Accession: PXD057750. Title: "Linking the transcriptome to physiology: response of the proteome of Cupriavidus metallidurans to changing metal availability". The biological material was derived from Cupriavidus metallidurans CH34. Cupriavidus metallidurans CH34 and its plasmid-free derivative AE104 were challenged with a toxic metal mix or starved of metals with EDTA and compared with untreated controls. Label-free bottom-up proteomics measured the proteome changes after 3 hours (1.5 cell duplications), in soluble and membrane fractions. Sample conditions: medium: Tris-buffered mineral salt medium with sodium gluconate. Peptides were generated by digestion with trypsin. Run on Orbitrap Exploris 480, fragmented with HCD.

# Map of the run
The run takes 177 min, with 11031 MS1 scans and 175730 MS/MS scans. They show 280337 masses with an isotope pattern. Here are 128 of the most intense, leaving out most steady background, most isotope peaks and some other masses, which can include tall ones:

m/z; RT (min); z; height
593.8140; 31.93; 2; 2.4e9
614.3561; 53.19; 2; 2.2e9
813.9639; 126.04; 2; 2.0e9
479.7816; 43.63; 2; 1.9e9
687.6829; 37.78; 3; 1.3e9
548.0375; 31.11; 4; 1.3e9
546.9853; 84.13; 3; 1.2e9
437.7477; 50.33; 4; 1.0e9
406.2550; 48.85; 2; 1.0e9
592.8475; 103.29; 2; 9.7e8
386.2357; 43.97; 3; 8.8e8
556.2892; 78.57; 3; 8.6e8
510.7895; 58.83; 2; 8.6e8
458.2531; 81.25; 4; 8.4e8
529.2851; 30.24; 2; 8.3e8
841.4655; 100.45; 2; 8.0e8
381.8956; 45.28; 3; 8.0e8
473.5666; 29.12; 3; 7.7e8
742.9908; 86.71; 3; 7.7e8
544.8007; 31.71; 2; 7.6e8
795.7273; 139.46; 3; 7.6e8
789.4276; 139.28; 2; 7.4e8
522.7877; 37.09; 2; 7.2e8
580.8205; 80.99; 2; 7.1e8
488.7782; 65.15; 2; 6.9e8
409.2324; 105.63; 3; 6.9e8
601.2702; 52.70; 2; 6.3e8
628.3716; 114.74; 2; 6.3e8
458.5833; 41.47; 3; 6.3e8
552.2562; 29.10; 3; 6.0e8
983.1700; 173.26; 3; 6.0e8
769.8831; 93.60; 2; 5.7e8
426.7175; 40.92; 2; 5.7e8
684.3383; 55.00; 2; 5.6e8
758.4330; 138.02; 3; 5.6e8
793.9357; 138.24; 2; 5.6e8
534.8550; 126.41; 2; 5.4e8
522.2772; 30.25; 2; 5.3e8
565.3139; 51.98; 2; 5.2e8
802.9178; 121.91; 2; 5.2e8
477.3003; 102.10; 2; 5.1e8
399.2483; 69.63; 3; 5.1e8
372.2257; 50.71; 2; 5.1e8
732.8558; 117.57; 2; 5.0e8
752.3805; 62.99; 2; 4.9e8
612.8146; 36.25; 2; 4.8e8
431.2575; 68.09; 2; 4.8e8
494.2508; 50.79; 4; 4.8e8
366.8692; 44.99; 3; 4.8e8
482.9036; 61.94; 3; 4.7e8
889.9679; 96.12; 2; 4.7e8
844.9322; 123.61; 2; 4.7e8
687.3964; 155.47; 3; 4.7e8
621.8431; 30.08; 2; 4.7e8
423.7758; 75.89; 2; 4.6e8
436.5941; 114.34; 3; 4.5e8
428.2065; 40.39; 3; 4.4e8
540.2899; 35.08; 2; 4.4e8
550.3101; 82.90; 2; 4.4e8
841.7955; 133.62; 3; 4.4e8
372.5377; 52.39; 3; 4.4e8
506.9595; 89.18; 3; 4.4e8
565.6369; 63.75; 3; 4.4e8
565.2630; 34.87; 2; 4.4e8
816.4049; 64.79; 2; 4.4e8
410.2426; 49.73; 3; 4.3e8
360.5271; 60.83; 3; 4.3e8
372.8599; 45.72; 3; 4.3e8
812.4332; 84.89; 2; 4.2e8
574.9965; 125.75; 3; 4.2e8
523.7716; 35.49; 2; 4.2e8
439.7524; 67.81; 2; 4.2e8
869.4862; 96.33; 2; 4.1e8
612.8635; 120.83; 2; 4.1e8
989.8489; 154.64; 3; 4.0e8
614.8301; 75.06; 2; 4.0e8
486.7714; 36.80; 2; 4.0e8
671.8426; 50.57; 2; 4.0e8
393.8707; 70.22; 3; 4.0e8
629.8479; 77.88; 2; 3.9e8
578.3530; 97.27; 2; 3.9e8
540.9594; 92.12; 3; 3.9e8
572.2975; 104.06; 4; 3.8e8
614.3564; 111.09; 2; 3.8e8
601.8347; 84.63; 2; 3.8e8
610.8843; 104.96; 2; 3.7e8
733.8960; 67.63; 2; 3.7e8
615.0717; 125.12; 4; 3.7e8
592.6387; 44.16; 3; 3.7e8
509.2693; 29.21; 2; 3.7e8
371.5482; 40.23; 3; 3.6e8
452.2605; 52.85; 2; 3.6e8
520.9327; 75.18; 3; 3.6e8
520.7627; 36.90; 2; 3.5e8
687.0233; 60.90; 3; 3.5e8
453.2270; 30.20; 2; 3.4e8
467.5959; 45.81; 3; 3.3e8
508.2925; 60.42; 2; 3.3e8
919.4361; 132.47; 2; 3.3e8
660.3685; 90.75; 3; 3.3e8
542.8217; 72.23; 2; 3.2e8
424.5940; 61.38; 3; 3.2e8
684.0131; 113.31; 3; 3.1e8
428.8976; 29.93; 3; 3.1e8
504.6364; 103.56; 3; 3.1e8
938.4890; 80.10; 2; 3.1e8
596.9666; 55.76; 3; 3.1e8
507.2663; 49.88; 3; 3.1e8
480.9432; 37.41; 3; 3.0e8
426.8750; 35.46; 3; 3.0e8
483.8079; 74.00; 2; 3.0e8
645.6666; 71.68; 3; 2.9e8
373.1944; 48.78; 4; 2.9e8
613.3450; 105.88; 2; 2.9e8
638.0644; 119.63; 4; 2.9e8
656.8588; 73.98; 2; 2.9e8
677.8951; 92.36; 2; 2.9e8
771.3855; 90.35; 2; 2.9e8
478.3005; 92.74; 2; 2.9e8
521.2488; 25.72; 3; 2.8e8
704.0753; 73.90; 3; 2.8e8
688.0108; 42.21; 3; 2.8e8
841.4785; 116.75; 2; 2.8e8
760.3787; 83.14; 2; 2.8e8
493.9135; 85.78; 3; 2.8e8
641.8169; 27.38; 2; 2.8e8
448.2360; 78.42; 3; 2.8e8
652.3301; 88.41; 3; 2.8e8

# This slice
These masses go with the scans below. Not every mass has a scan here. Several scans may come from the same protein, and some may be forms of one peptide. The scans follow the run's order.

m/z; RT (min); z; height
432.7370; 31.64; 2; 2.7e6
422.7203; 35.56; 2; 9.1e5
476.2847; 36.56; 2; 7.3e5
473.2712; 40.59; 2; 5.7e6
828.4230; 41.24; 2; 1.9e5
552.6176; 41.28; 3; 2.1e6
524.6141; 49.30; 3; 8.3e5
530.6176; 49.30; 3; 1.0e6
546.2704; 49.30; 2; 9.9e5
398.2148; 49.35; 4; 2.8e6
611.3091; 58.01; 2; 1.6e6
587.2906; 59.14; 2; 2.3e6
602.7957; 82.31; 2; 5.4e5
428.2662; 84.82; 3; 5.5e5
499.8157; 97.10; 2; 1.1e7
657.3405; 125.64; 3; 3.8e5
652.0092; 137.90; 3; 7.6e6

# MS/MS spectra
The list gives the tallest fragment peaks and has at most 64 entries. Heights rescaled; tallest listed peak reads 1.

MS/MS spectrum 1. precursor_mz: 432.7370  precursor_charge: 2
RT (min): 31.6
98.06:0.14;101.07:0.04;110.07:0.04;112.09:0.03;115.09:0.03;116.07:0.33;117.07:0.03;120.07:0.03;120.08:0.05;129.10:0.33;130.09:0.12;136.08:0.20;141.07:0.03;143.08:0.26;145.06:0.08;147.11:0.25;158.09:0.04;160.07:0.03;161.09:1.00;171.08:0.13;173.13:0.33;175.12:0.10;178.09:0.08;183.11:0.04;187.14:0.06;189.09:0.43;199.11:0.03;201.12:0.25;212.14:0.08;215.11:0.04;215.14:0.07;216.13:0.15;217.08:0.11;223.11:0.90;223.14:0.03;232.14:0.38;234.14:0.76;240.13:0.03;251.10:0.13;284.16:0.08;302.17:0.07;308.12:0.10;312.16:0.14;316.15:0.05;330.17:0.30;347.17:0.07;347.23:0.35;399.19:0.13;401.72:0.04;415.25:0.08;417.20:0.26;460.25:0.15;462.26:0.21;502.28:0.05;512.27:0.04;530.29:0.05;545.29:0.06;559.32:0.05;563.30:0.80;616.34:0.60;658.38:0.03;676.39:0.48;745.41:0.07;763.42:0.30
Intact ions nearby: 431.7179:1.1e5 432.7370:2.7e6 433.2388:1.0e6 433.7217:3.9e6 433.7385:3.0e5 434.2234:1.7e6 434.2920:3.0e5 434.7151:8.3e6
Identified fragments: 147.11 (y1 +K), 234.14 (y2 +S), 347.23 (y3 +I), 462.26 (y4 +D), 563.30 (y5 +T), 676.39 (y6 +I), 763.42 (y7 +S), 189.09 (b2 +TS), 302.17 (b3 +I), 129.10 (y1-H2O), 130.09 (y1-NH3), 216.13 (y2-H2O), 545.29 (y5-H2O), 745.41 (y7-H2O), 171.08 (b2-H2O), 284.16 (b3-H2O), 161.09 (a2), 173.13 (SI-CO internal), 183.11 (SI-H2O internal), 187.14 (IT-CO internal), 201.12 (SI internal), 215.14 (IT internal), 217.08 (TD internal), 312.16 (ITD-H2O internal), 316.15 (DIS internal), 330.17 (ITD internal), 417.20 (SITD internal)
Shortlist:
1) TSITDISK: 99%
From: Transcriptional regulator, IclR family (Rmet_1205, Q1LP35)
Looks chimeric with: SYGVIDGR/2 at m/z 433.72, with 175.12 (y1), 232.14 (y2), 251.10 (b2), 308.12 (b3), 347.17 (y3), 460.25 (y4), 559.32 (y5), 616.34 (y6)

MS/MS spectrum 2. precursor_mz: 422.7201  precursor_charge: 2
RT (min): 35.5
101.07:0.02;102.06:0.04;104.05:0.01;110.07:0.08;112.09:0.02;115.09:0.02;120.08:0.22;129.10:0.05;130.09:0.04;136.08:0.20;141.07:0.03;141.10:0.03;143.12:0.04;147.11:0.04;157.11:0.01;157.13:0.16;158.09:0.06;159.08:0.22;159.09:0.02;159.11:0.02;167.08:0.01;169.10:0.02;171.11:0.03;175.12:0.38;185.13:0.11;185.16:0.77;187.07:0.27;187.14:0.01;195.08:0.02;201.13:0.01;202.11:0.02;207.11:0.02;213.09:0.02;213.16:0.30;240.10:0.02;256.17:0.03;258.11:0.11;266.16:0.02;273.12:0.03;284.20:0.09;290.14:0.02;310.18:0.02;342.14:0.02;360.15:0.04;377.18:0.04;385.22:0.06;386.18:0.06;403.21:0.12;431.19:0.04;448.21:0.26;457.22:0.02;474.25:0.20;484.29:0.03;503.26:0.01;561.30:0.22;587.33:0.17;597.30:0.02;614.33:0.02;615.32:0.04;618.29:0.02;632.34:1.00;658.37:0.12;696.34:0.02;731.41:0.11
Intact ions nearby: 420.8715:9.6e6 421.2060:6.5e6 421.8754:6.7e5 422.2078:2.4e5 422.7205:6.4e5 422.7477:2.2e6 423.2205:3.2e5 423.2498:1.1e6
Identified fragments: 175.12 (y1 +R), 403.21 (y3 +PM), 474.25 (y4 +A), 587.33 (y5 +L), 658.37 (y6 +A), 187.07 (b2 +DA), 258.11 (b3 +A), 157.11 (y1-H2O), 158.09 (y1-NH3), 386.18 (y3-NH3), 457.22 (y4-NH3), 240.10 (b3-H2O), 159.08 (a2), 256.17 (AAL internal), 104.05 (Imm-M), 112.09 (Imm-R-NH3)
Shortlist:
1) DAALAPMR: 99%
From: Transcriptional regulator, IclR family (Rmet_1205, Q1LP35)
Looks chimeric with: LVALASDR/2 at m/z 422.75, with 213.16 (b2), 290.14 (y2), 377.18 (y3), 448.21 (y4), 561.30 (y5), 632.34 (y6), 731.41 (y7)

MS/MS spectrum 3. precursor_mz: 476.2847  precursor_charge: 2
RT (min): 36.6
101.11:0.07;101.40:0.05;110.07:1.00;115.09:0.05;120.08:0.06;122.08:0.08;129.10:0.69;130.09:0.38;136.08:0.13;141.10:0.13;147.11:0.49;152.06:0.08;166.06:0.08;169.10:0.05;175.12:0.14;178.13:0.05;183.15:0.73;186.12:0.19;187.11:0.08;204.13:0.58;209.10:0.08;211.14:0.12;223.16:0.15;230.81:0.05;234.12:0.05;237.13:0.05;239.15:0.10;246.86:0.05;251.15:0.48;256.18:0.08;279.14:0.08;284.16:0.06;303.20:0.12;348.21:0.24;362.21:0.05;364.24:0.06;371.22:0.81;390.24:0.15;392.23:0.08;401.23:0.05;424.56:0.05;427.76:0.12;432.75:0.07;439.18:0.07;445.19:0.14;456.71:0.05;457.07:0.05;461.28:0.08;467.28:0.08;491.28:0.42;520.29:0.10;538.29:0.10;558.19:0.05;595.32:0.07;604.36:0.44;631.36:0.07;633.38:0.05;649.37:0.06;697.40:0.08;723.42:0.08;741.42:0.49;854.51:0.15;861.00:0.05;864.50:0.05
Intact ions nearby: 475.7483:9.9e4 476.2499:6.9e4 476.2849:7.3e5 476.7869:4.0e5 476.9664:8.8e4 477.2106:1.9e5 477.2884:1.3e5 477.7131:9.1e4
Identified fragments: 147.11 (y1 +K), 204.13 (y2 +G), 303.20 (y3 +V), 390.24 (y4 +S), 491.28 (y5 +T), 604.36 (y6 +L), 741.42 (y7 +H), 371.22 (y7 2+), 854.51 (y8 +L), 427.76 (y8 2+), 211.14 (b2 +PL), 348.21 (b3 +H), 461.28 (b4 +L), 649.37 (b6 +TS), 129.10 (y1-H2O), 130.09 (y1-NH3), 186.12 (y2-H2O), 187.11 (y2-NH3), 723.42 (y7-H2O), 362.21 (y7-H2O 2+), 631.36 (b6-H2O), 183.15 (a2), 467.28 (prec-H2O 2+), 223.16 (LH-CO internal), 251.15 (LH internal), 364.24 (LHL internal), 101.11 (Imm-K), 110.07 (Imm-H)
Shortlist:
1) PLHLTSVGK: 99%
From: Transcriptional regulator, IclR family (Rmet_1205, Q1LP35)

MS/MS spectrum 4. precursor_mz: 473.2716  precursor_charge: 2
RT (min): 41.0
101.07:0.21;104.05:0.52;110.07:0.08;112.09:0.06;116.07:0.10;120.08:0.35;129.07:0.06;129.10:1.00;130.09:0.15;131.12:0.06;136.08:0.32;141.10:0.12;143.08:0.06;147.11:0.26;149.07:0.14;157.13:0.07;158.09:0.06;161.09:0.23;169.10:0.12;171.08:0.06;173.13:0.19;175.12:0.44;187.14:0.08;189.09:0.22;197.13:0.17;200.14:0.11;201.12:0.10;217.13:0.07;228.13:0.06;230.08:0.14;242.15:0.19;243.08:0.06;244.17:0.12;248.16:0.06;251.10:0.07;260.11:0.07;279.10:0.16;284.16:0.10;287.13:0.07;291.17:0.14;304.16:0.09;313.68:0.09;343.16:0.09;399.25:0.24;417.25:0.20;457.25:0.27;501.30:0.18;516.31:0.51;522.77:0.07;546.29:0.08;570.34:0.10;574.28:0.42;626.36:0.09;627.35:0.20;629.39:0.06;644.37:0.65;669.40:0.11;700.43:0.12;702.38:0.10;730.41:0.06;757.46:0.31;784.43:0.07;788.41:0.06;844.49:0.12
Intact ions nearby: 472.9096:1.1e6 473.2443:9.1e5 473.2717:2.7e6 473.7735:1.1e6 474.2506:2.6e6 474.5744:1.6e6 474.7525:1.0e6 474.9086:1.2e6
Identified fragments: 175.12 (y1 +R), 304.16 (y2 +E), 417.25 (y3 +I), 516.31 (y4 +V), 644.37 (y5 +Q), 757.46 (y6 +I), 844.49 (y7 +S), 189.09 (b2 +TS), 158.09 (y1-NH3), 287.13 (y2-NH3), 626.36 (y5-H2O), 627.35 (y5-NH3), 313.68 (y5-H2O 2+), 171.08 (b2-H2O), 284.16 (b3-H2O), 161.09 (a2), 101.07 (Imm-Q), 112.09 (Imm-R-NH3)
Shortlist:
1) TSIQVIER: 99%
From: Transcriptional regulator, IclR family (Rmet_1205, Q1LP35)
Looks chimeric with: YDVLPANR/2 at m/z 474.25, with 279.10 (b2), 457.25 (y4), 570.34 (y5), 669.40 (y6), 784.43 (y7)

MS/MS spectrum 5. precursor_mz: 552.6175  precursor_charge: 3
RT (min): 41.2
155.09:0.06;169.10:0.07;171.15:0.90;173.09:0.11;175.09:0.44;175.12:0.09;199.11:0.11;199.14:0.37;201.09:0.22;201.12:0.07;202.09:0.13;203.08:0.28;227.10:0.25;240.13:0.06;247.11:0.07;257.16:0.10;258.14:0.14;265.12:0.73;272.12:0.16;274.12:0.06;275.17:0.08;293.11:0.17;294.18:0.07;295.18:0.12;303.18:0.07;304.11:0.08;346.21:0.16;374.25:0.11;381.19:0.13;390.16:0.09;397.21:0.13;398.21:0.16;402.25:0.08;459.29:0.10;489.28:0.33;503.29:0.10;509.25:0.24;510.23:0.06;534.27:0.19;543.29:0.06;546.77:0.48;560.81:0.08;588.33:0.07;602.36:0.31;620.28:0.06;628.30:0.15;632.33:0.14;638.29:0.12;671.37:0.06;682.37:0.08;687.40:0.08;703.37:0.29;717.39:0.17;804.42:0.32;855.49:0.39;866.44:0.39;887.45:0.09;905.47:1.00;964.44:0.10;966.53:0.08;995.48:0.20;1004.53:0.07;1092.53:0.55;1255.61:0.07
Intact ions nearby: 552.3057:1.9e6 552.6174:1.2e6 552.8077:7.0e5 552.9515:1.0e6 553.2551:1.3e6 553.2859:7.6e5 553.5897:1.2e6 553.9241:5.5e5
Identified fragments: 275.17 (y2 +QK), 346.21 (y3 +A), 459.29 (y4 +I), 588.33 (y5 +E), 687.40 (y6 +V), 855.49 (y8 +PA), 560.81 (y10 2+ +HQ), 682.37 (y13 2+ +SGV), 293.11 (b2 +YE), 257.16 (y2-H2O), 258.14 (y2-NH3), 966.53 (y9-NH3), 265.12 (a2)
Shortlist:
1) YESGVHQPAVEIAQK: 99%
From: HTH cro/C1-type domain-containing protein (Rmet_6509, D3DXU7)
Looks chimeric with: MAAEYPEYAEEARK/3 at m/z 553.26, with 203.08 (b2), 274.12 (b3), 374.25 (y3), 503.29 (y4), 632.33 (y5), 703.37 (y6), 866.44 (y7), 995.48 (y8), 1092.53 (y9)

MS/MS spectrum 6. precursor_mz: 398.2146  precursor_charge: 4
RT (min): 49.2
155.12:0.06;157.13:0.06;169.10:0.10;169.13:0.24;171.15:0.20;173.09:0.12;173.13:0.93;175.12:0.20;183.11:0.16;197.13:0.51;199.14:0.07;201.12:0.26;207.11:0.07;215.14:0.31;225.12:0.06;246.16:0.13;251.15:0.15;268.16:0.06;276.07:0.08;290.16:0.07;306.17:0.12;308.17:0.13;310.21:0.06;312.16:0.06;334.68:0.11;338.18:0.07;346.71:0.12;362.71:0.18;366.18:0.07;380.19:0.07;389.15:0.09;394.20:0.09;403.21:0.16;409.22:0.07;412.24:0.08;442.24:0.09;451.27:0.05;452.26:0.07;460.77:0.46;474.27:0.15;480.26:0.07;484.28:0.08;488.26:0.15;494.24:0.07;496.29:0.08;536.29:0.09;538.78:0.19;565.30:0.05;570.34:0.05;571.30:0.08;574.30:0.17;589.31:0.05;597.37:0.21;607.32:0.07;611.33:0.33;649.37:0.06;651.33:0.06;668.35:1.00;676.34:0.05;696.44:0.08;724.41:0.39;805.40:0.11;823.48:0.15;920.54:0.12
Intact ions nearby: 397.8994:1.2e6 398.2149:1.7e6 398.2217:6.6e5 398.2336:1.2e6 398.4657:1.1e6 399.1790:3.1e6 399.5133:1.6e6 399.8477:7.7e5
Identified fragments: 175.12 (y1 +R), 571.30 (y5), 668.35 (y6 +P), 334.68 (y6 2+), 805.40 (y7 +H), 403.21 (y7 2+), 488.26 (y9 2+ +GL), 538.78 (y10 2+ +T), 574.30 (y11 2+ +A), 394.20 (y7-H2O 2+), 565.30 (y11-H2O 2+), 225.12 (b2-H2O), 312.16 (b3-H2O), 215.14 (a2), 308.17 (GLH internal), 409.22 (TGLH internal), 494.24 (PSTAH internal)
Shortlist:
1) ELSLATGLHPSTAHR: 98%
From: Transcriptional regulator, IclR family (Rmet_1205, Q1LP35)
Looks chimeric with: C(+57.02)DLMSFSAHK/3 at m/z 399.18, with 276.07 (b2), 389.15 (b3), 442.24 (y4), 589.31 (y5), 676.34 (y6)

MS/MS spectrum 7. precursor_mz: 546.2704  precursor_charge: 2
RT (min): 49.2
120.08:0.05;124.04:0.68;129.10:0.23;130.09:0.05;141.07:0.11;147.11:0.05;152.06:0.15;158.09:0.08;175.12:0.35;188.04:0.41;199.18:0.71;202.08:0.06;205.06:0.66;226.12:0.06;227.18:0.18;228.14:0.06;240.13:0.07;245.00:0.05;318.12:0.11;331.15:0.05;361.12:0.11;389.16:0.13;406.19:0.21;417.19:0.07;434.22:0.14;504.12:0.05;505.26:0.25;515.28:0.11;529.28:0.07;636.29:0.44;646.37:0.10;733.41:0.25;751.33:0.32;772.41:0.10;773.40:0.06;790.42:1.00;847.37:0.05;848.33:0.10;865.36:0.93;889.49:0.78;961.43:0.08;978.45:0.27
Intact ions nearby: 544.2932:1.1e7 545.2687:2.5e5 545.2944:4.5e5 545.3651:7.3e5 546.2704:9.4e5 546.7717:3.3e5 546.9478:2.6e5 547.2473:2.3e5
Identified fragments: 175.12 (y1 +R), 406.19 (y3 +AC(+57.02)), 505.26 (y4 +V), 636.29 (y5 +M), 865.36 (y7 +ND), 978.45 (y8 +L), 227.18 (b2 +IL), 158.09 (y1-NH3), 318.12 (y2-NH3), 389.16 (y3-NH3), 848.33 (y7-NH3), 961.43 (y8-NH3), 199.18 (a2), 228.14 (LN internal), 361.12 (NDM internal)
Shortlist:
1) ILNDMVAC(+57.02)R: 99%
From: Transcriptional regulator, IclR family (Rmet_1205, Q1LP35)

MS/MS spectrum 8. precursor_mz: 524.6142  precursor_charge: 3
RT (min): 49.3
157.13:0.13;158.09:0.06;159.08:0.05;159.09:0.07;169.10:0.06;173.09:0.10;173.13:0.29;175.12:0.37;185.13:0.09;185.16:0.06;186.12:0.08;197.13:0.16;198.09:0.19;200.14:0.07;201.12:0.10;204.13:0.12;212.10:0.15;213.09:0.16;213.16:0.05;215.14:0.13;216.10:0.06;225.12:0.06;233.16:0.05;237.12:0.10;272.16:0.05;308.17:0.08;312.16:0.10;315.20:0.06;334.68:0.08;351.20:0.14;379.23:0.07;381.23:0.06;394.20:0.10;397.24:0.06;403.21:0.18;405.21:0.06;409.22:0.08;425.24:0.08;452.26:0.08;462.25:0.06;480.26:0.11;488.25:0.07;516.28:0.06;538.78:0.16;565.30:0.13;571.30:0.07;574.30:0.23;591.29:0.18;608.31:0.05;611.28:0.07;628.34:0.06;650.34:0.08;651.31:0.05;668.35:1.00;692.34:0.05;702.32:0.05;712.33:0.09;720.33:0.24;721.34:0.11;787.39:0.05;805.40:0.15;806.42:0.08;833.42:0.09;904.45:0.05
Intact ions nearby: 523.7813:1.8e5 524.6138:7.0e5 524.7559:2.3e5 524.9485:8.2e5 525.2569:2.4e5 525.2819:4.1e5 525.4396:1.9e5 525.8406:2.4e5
Compared with scan 6, the neutral mass is about 18.01 Da lighter. Recurring here: that scan's y5, y6, y6 2+, y7, y7 2+, y9 2+, y10 2+ and y11 2+.
Identified fragments: 175.12 (y1 +R), 571.30 (y5), 668.35 (y6 +P), 334.68 (y6 2+), 805.40 (y7 +H), 403.21 (y7 2+), 488.25 (y9 2+ +GL), 538.78 (y10 2+ +T), 574.30 (y11 2+ +A), 225.12 (b2 +(-18.01)-EL), 312.16 (b3 +S), 425.24 (b4 +L), 158.09 (y1-NH3), 650.34 (y6-H2O), 651.31 (y6-NH3), 787.39 (y7-H2O), 394.20 (y7-H2O 2+), 565.30 (y11-H2O 2+), 197.13 (a2), 397.24 (a4), 157.13 (LA-CO internal), 159.08 (TG internal), 173.09 (AT internal), 173.13 (LS-CO internal), 185.13 (LA internal), 201.12 (LS internal), 308.17 (GLH internal), 409.22 (TGLH internal)
Shortlist:
1) (-18.01)-ELSLATGLHPSTAHR: 65%
From: Transcriptional regulator, IclR family (Rmet_1205, Q1LP35), if the peptide is right

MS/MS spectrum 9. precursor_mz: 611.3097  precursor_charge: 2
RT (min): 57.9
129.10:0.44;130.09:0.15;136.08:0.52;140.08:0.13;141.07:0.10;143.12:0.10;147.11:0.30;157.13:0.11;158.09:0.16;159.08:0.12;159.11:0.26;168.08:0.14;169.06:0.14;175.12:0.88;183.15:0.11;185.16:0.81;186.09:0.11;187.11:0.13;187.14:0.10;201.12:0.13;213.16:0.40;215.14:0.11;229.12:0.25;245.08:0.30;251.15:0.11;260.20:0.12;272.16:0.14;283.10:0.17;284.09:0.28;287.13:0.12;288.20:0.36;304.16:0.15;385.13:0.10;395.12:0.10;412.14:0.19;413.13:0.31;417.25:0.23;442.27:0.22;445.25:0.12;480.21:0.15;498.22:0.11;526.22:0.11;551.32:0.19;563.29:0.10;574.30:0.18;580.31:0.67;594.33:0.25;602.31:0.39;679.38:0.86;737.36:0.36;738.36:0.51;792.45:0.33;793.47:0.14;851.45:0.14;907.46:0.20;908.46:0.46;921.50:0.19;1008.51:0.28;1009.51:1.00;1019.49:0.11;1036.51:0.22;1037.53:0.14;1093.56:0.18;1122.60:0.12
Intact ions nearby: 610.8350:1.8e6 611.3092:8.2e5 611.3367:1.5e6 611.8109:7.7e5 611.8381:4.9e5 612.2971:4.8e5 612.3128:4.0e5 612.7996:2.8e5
Identified fragments: 175.12 (y1 +R), 304.16 (y2 +E), 417.25 (y3 +I), 580.31 (y4 +Y), 679.38 (y5 +V), 792.45 (y6 +I), 921.50 (y7 +E), 1093.56 (y9 +GD), 186.09 (b2 +QG), 287.13 (y2-NH3), 168.08 (b2-H2O), 169.06 (b2-NH3), 283.10 (b3-H2O), 284.09 (b3-NH3), 412.14 (b4-H2O), 413.13 (b4-NH3), 526.22 (b5-NH3), 158.09 (a2), 602.31 (prec-H2O 2+), 245.08 (DE internal), 136.08 (Imm-Y)
Shortlist:
1) QGDEIVYIER: 99%
From: Transcriptional regulator, IclR family (Rmet_1205, Q1LP35)
Looks chimeric with: VLTGLYEQAAR/2 at m/z 610.83, with 213.16 (b2), 445.25 (y4), 737.36 (y6), 907.46 (y8), 1008.51 (y9)

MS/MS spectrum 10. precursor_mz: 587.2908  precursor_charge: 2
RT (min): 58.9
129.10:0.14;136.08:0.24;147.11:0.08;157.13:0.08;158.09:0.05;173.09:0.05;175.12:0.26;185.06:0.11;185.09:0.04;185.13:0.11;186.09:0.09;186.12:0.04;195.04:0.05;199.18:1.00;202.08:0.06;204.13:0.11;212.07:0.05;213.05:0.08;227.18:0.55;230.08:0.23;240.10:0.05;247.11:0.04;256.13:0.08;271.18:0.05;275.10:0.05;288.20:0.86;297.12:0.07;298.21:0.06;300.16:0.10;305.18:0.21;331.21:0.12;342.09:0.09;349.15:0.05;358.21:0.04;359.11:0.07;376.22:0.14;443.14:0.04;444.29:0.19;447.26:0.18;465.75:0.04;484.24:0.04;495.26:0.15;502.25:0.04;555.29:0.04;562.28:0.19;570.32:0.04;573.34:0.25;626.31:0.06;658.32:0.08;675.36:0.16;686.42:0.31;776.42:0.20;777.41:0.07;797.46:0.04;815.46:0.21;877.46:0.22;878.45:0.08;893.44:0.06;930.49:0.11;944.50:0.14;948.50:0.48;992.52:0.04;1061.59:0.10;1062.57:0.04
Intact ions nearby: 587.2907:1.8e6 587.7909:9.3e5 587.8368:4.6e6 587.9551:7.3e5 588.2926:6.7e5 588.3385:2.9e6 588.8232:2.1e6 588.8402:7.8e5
Identified fragments: 175.12 (y1 +R), 331.21 (y3 +GV), 444.29 (y4 +L), 573.34 (y5 +E), 686.42 (y6 +L), 815.46 (y7 +E), 944.50 (y8 +E), 230.08 (b2 +DN), 158.09 (y1-NH3), 797.46 (y7-H2O), 212.07 (b2-H2O), 213.05 (b2-NH3), 342.09 (b3-NH3), 202.08 (a2), 300.16 (ELG internal)
Shortlist:
1) DNEELELGVR: 99%
From: Transcriptional regulator, IclR family (Rmet_1205, Q1LP35)
Looks chimeric with: ILATTLDAATGK/2 at m/z 587.84, with 147.11 (y1), 204.13 (y2), 227.18 (b2), 298.21 (b3), 305.18 (y3), 376.22 (y4), 447.26 (y5), 562.28 (y6), 675.36 (y7), 776.42 (y8), 877.46 (y9), 948.50 (y10), 1061.59 (y11)

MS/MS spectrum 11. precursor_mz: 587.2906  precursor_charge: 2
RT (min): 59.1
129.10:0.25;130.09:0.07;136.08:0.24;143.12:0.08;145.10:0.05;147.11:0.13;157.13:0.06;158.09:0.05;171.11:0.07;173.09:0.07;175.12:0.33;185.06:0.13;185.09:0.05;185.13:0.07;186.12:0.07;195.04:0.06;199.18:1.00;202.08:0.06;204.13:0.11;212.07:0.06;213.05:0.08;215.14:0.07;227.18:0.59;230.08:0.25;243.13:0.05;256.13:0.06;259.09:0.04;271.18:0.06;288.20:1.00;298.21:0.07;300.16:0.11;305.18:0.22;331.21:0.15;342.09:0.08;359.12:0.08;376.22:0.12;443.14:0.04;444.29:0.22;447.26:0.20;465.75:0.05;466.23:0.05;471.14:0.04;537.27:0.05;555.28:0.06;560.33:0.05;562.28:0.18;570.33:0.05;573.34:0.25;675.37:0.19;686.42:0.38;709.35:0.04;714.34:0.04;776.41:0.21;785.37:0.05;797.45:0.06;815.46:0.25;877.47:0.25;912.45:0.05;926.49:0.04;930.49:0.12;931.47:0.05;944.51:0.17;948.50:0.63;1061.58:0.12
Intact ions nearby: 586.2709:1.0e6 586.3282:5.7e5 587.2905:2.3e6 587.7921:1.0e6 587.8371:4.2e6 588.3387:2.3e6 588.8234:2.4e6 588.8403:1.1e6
The same precursor as scan 10 and at about the same time. Recurring here: that scan's b2, y1, y3, y4, y5, y6, y7 and y8.
Identified fragments: 175.12 (y1 +R), 331.21 (y3 +GV), 444.29 (y4 +L), 573.34 (y5 +E), 686.42 (y6 +L), 815.46 (y7 +E), 944.51 (y8 +E), 230.08 (b2 +DN), 158.09 (y1-NH3), 797.45 (y7-H2O), 926.49 (y8-H2O), 212.07 (b2-H2O), 213.05 (b2-NH3), 342.09 (b3-NH3), 471.14 (b4-NH3), 202.08 (a2), 300.16 (ELG internal)
Shortlist:
1) DNEELELGVR: 99%
From: Transcriptional regulator, IclR family (Rmet_1205, Q1LP35)
Looks chimeric with: ILATTLDAATGK/2 at m/z 587.84, with 147.11 (y1), 204.13 (y2), 227.18 (b2), 298.21 (b3), 305.18 (y3), 376.22 (y4), 447.26 (y5), 562.28 (y6), 675.37 (y7), 776.41 (y8), 877.47 (y9), 948.50 (y10), 1061.58 (y11)

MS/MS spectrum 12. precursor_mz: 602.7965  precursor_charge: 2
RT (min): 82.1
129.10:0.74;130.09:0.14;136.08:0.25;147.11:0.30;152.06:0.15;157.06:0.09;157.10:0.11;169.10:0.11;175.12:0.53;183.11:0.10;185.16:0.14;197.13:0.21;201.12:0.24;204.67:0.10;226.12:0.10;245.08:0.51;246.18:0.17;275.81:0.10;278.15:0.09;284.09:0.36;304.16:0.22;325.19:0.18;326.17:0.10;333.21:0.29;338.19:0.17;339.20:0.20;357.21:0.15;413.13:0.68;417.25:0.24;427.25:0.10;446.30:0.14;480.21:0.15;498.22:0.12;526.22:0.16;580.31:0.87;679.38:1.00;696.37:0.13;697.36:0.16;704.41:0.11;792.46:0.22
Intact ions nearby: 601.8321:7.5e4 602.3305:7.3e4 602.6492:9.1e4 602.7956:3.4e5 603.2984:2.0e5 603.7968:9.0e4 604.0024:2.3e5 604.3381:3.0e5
Relative to scan 9, the neutral mass is about 17.03 Da lighter. Recurring here: scan 9's y1, y2, y3, y4, y5 and y6.
Identified fragments: 175.12 (y1 +R), 304.16 (y2 +E), 417.25 (y3 +I), 580.31 (y4 +Y), 679.38 (y5 +V), 792.46 (y6 +I), 284.09 (b3 +(-17.03)-QGD), 413.13 (b4 +E), 526.22 (b5 +I), 498.22 (a5), 245.08 (DE internal), 136.08 (Imm-Y)
Shortlist:
1) (-17.03)-QGDEIVYIER: 99%
From: Transcriptional regulator, IclR family (Rmet_1205, Q1LP35)

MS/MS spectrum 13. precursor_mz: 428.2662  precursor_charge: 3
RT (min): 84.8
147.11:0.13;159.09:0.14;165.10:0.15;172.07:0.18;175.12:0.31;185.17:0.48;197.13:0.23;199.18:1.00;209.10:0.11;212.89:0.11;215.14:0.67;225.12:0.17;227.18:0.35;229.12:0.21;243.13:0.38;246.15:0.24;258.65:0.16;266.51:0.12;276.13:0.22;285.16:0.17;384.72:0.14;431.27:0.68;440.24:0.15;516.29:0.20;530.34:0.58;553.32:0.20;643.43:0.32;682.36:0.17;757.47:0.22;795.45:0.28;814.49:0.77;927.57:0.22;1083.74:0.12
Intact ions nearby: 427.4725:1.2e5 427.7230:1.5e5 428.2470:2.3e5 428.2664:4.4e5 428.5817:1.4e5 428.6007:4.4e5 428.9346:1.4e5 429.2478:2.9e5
Identified fragments: 175.12 (y1 +R), 246.15 (y2 +A), 431.27 (y3 +K(+57.02)), 530.34 (y4 +V), 643.43 (y5 +L), 757.47 (y6 +N), 814.49 (y7 +G), 927.57 (y8 +L), 227.18 (b2 +LL), 199.18 (a2), 172.07 (GN internal), 215.14 (LE-CO internal), 225.12 (LE-H2O internal), 243.13 (LE internal), 285.16 (LGN internal)
Shortlist:
1) LLELGNLVK(+57.02)AR: 90%
From: Transcriptional regulator, IclR family (Rmet_1205, Q1LP35)

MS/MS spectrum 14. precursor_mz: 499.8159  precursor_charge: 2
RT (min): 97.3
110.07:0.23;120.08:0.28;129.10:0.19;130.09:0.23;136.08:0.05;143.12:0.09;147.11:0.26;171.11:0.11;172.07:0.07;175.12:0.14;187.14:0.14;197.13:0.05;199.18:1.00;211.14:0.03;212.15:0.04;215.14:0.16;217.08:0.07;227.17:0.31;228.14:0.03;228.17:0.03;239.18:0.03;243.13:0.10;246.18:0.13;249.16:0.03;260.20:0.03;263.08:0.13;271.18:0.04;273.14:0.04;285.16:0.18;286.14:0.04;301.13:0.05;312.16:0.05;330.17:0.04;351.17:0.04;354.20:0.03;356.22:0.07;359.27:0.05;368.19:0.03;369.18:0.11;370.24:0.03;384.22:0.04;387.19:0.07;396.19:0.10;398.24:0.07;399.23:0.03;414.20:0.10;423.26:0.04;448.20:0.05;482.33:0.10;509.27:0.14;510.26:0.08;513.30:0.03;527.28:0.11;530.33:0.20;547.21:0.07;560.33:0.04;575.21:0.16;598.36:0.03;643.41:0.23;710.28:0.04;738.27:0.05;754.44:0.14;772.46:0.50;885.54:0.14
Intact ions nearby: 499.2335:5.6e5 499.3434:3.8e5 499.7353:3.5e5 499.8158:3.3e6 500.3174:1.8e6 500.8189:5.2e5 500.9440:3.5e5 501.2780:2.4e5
Against scan 13, the neutral mass is about 284.16 Da lighter. The peaks in common include that scan's b2. Moved by the same mass: scan 13's y3 to 147.11 (y1 here), y4 to 246.18 (y2 here), y5 to 359.27 (y3 here), y7 to 530.33 (y5 here), y8 to 643.41 (y6 here).
Identified fragments: 147.11 (y1 +K), 246.18 (y2 +V), 359.27 (y3 +L), 530.33 (y5 +GN), 643.41 (y6 +L), 772.46 (y7 +E), 885.54 (y8 +L), 227.17 (b2 +LL), 356.22 (b3 +E), 129.10 (y1-H2O), 130.09 (y1-NH3), 754.44 (y7-H2O), 199.18 (a2), 143.12 (LG-CO internal), 171.11 (LG internal), 172.07 (GN internal), 215.14 (LE-CO internal), 228.14 (NL internal), 243.13 (LE internal), 285.16 (LGN internal), 384.22 (GNLV internal), 398.24 (LGNL internal), 414.20 (ELGN internal)
Shortlist:
1) LLELGNLVK: 99%
From: Transcriptional regulator, IclR family (Rmet_1205, Q1LP35)

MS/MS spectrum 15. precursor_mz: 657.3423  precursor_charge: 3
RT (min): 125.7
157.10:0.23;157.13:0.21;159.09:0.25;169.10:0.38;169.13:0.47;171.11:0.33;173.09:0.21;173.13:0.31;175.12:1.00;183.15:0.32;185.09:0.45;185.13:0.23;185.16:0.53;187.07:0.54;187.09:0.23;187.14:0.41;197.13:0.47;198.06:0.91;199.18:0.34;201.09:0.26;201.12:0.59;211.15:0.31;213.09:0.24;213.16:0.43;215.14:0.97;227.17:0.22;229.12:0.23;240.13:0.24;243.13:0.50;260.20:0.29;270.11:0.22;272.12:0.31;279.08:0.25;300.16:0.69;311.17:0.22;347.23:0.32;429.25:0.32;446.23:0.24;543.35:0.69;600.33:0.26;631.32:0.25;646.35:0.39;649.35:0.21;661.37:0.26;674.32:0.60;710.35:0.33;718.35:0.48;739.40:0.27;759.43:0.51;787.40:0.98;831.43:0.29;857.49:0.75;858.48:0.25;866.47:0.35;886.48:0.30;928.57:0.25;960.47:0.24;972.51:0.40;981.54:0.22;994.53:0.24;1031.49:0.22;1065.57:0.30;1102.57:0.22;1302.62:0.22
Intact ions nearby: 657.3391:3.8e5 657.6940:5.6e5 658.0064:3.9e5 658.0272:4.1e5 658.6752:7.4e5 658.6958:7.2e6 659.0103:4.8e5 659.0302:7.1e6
Identified fragments: 260.20 (y2 +LK), 347.23 (y3 +S), 543.35 (y5 +PV), 866.47 (y8 +HAD), 994.53 (y9 +Q), 1065.57 (y10 +A), 739.40 (y14 2+), 279.08 (b2 +MM(+15.99)), 215.14 (y4-NH3 2+)
Shortlist:
1) MM(+15.99)TLLDALAQHADPVSLK: 75%
2) M(+15.99)MTLLDALAQHADPVSLK: 15%
From: Transcriptional regulator, IclR family (Rmet_1205, Q1LP35)
Looks chimeric with: GELVSAIAAEAELSNAAAER/3 at m/z 658.00, with 175.12 (y1), 187.07 (b2), 300.16 (b3), 446.23 (y4), 631.32 (y6), 718.35 (y7), 831.43 (y8), 960.47 (y9), 1302.62 (y13)

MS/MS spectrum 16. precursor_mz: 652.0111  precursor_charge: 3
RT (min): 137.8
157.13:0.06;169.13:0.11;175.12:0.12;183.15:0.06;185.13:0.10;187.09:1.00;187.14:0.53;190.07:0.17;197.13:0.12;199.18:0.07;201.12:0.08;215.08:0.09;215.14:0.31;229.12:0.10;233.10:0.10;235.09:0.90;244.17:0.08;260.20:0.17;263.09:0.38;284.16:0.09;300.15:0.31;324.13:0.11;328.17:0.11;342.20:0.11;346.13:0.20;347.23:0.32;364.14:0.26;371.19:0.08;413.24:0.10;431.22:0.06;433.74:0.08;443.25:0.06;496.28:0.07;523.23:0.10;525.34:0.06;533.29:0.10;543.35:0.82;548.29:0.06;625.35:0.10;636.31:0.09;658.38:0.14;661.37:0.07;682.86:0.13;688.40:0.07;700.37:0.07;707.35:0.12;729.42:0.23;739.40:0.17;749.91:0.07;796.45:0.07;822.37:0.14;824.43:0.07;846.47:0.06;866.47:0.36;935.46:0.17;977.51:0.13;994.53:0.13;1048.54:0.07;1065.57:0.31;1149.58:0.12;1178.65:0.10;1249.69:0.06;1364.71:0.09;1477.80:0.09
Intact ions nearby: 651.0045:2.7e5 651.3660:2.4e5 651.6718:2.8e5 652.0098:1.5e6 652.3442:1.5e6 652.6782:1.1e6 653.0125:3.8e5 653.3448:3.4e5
Identified fragments: 260.20 (y2 +LK), 347.23 (y3 +S), 543.35 (y5 +PV), 658.38 (y6 +D), 729.42 (y7 +A), 866.47 (y8 +H), 433.74 (y8 2+), 994.53 (y9 +Q), 1065.57 (y10 +A), 533.29 (y10 2+), 1178.65 (y11 +L), 1249.69 (y12 +A), 625.35 (y12 2+), 1364.71 (y13 +D), 682.86 (y13 2+), 1477.80 (y14 +L), 739.40 (y14 2+), 846.47 (y16 2+ +TL), 263.09 (b2 +MM), 364.14 (b3 +T), 215.14 (y4-NH3 2+), 525.34 (y5-H2O), 977.51 (y9-NH3), 1048.54 (y10-NH3), 346.13 (b3-H2O), 235.09 (a2), 157.13 (AL-CO internal), 169.13 (PV-CO internal), 185.13 (AL internal), 197.13 (PV internal), 201.12 (SL internal), 215.08 (MT-H2O internal), 229.12 (LD internal), 233.10 (MT internal), 284.16 (PVS internal), 300.15 (LDA internal), 324.13 (HAD internal), 342.20 (LLD internal), 371.19 (DALA internal), 413.24 (LLDA internal), 443.25 (TLLD internal)
Shortlist:
1) MMTLLDALAQHADPVSLK: 99%
From: Transcriptional regulator, IclR family (Rmet_1205, Q1LP35)

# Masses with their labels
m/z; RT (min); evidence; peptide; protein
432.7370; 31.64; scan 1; TSITDISK; Transcriptional regulator, IclR family (Q1LP35)
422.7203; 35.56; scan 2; DAALAPMR; Transcriptional regulator, IclR family (Q1LP35)
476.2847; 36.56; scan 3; PLHLTSVGK; Transcriptional regulator, IclR family (Q1LP35)
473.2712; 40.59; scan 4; TSIQVIER; Transcriptional regulator, IclR family (Q1LP35)
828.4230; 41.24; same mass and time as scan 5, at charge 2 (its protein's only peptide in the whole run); YESGVHQPAVEIAQK; HTH cro/C1-type domain-containing protein (D3DXU7) (rests on one peptide)
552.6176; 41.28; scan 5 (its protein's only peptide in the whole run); YESGVHQPAVEIAQK; HTH cro/C1-type domain-containing protein (D3DXU7) (rests on one peptide)
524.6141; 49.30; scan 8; (-18.01)-ELSLATGLHPSTAHR (uncertain); Transcriptional regulator, IclR family (Q1LP35), if the peptide is right
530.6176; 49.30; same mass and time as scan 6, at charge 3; ELSLATGLHPSTAHR; Transcriptional regulator, IclR family (Q1LP35)
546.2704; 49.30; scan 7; ILNDMVAC(+57.02)R; Transcriptional regulator, IclR family (Q1LP35)
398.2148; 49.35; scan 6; ELSLATGLHPSTAHR; Transcriptional regulator, IclR family (Q1LP35)
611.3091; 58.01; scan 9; QGDEIVYIER; Transcriptional regulator, IclR family (Q1LP35)
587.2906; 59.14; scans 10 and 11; DNEELELGVR; Transcriptional regulator, IclR family (Q1LP35)
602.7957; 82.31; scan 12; (-17.03)-QGDEIVYIER; Transcriptional regulator, IclR family (Q1LP35)
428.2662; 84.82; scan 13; LLELGNLVK(+57.02)AR; Transcriptional regulator, IclR family (Q1LP35)
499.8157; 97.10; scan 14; LLELGNLVK; Transcriptional regulator, IclR family (Q1LP35)
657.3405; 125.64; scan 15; MM(+15.99)TLLDALAQHADPVSLK (site uncertain); Transcriptional regulator, IclR family (Q1LP35)
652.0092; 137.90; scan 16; MMTLLDALAQHADPVSLK; Transcriptional regulator, IclR family (Q1LP35)

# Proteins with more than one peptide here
- Scans 1, 2, 3, 4, 6, 7, 9, 10, 11, 12, 13, 14, 15 and 16: 11 peptides of Transcriptional regulator, IclR family (Rmet_1205, Q1LP35). These scans cover residues 11-60, 76-86, 91-98, 114-123, 142-150, 176-183 and 199-208 of its 261 residues. Scan 8 may belong here too.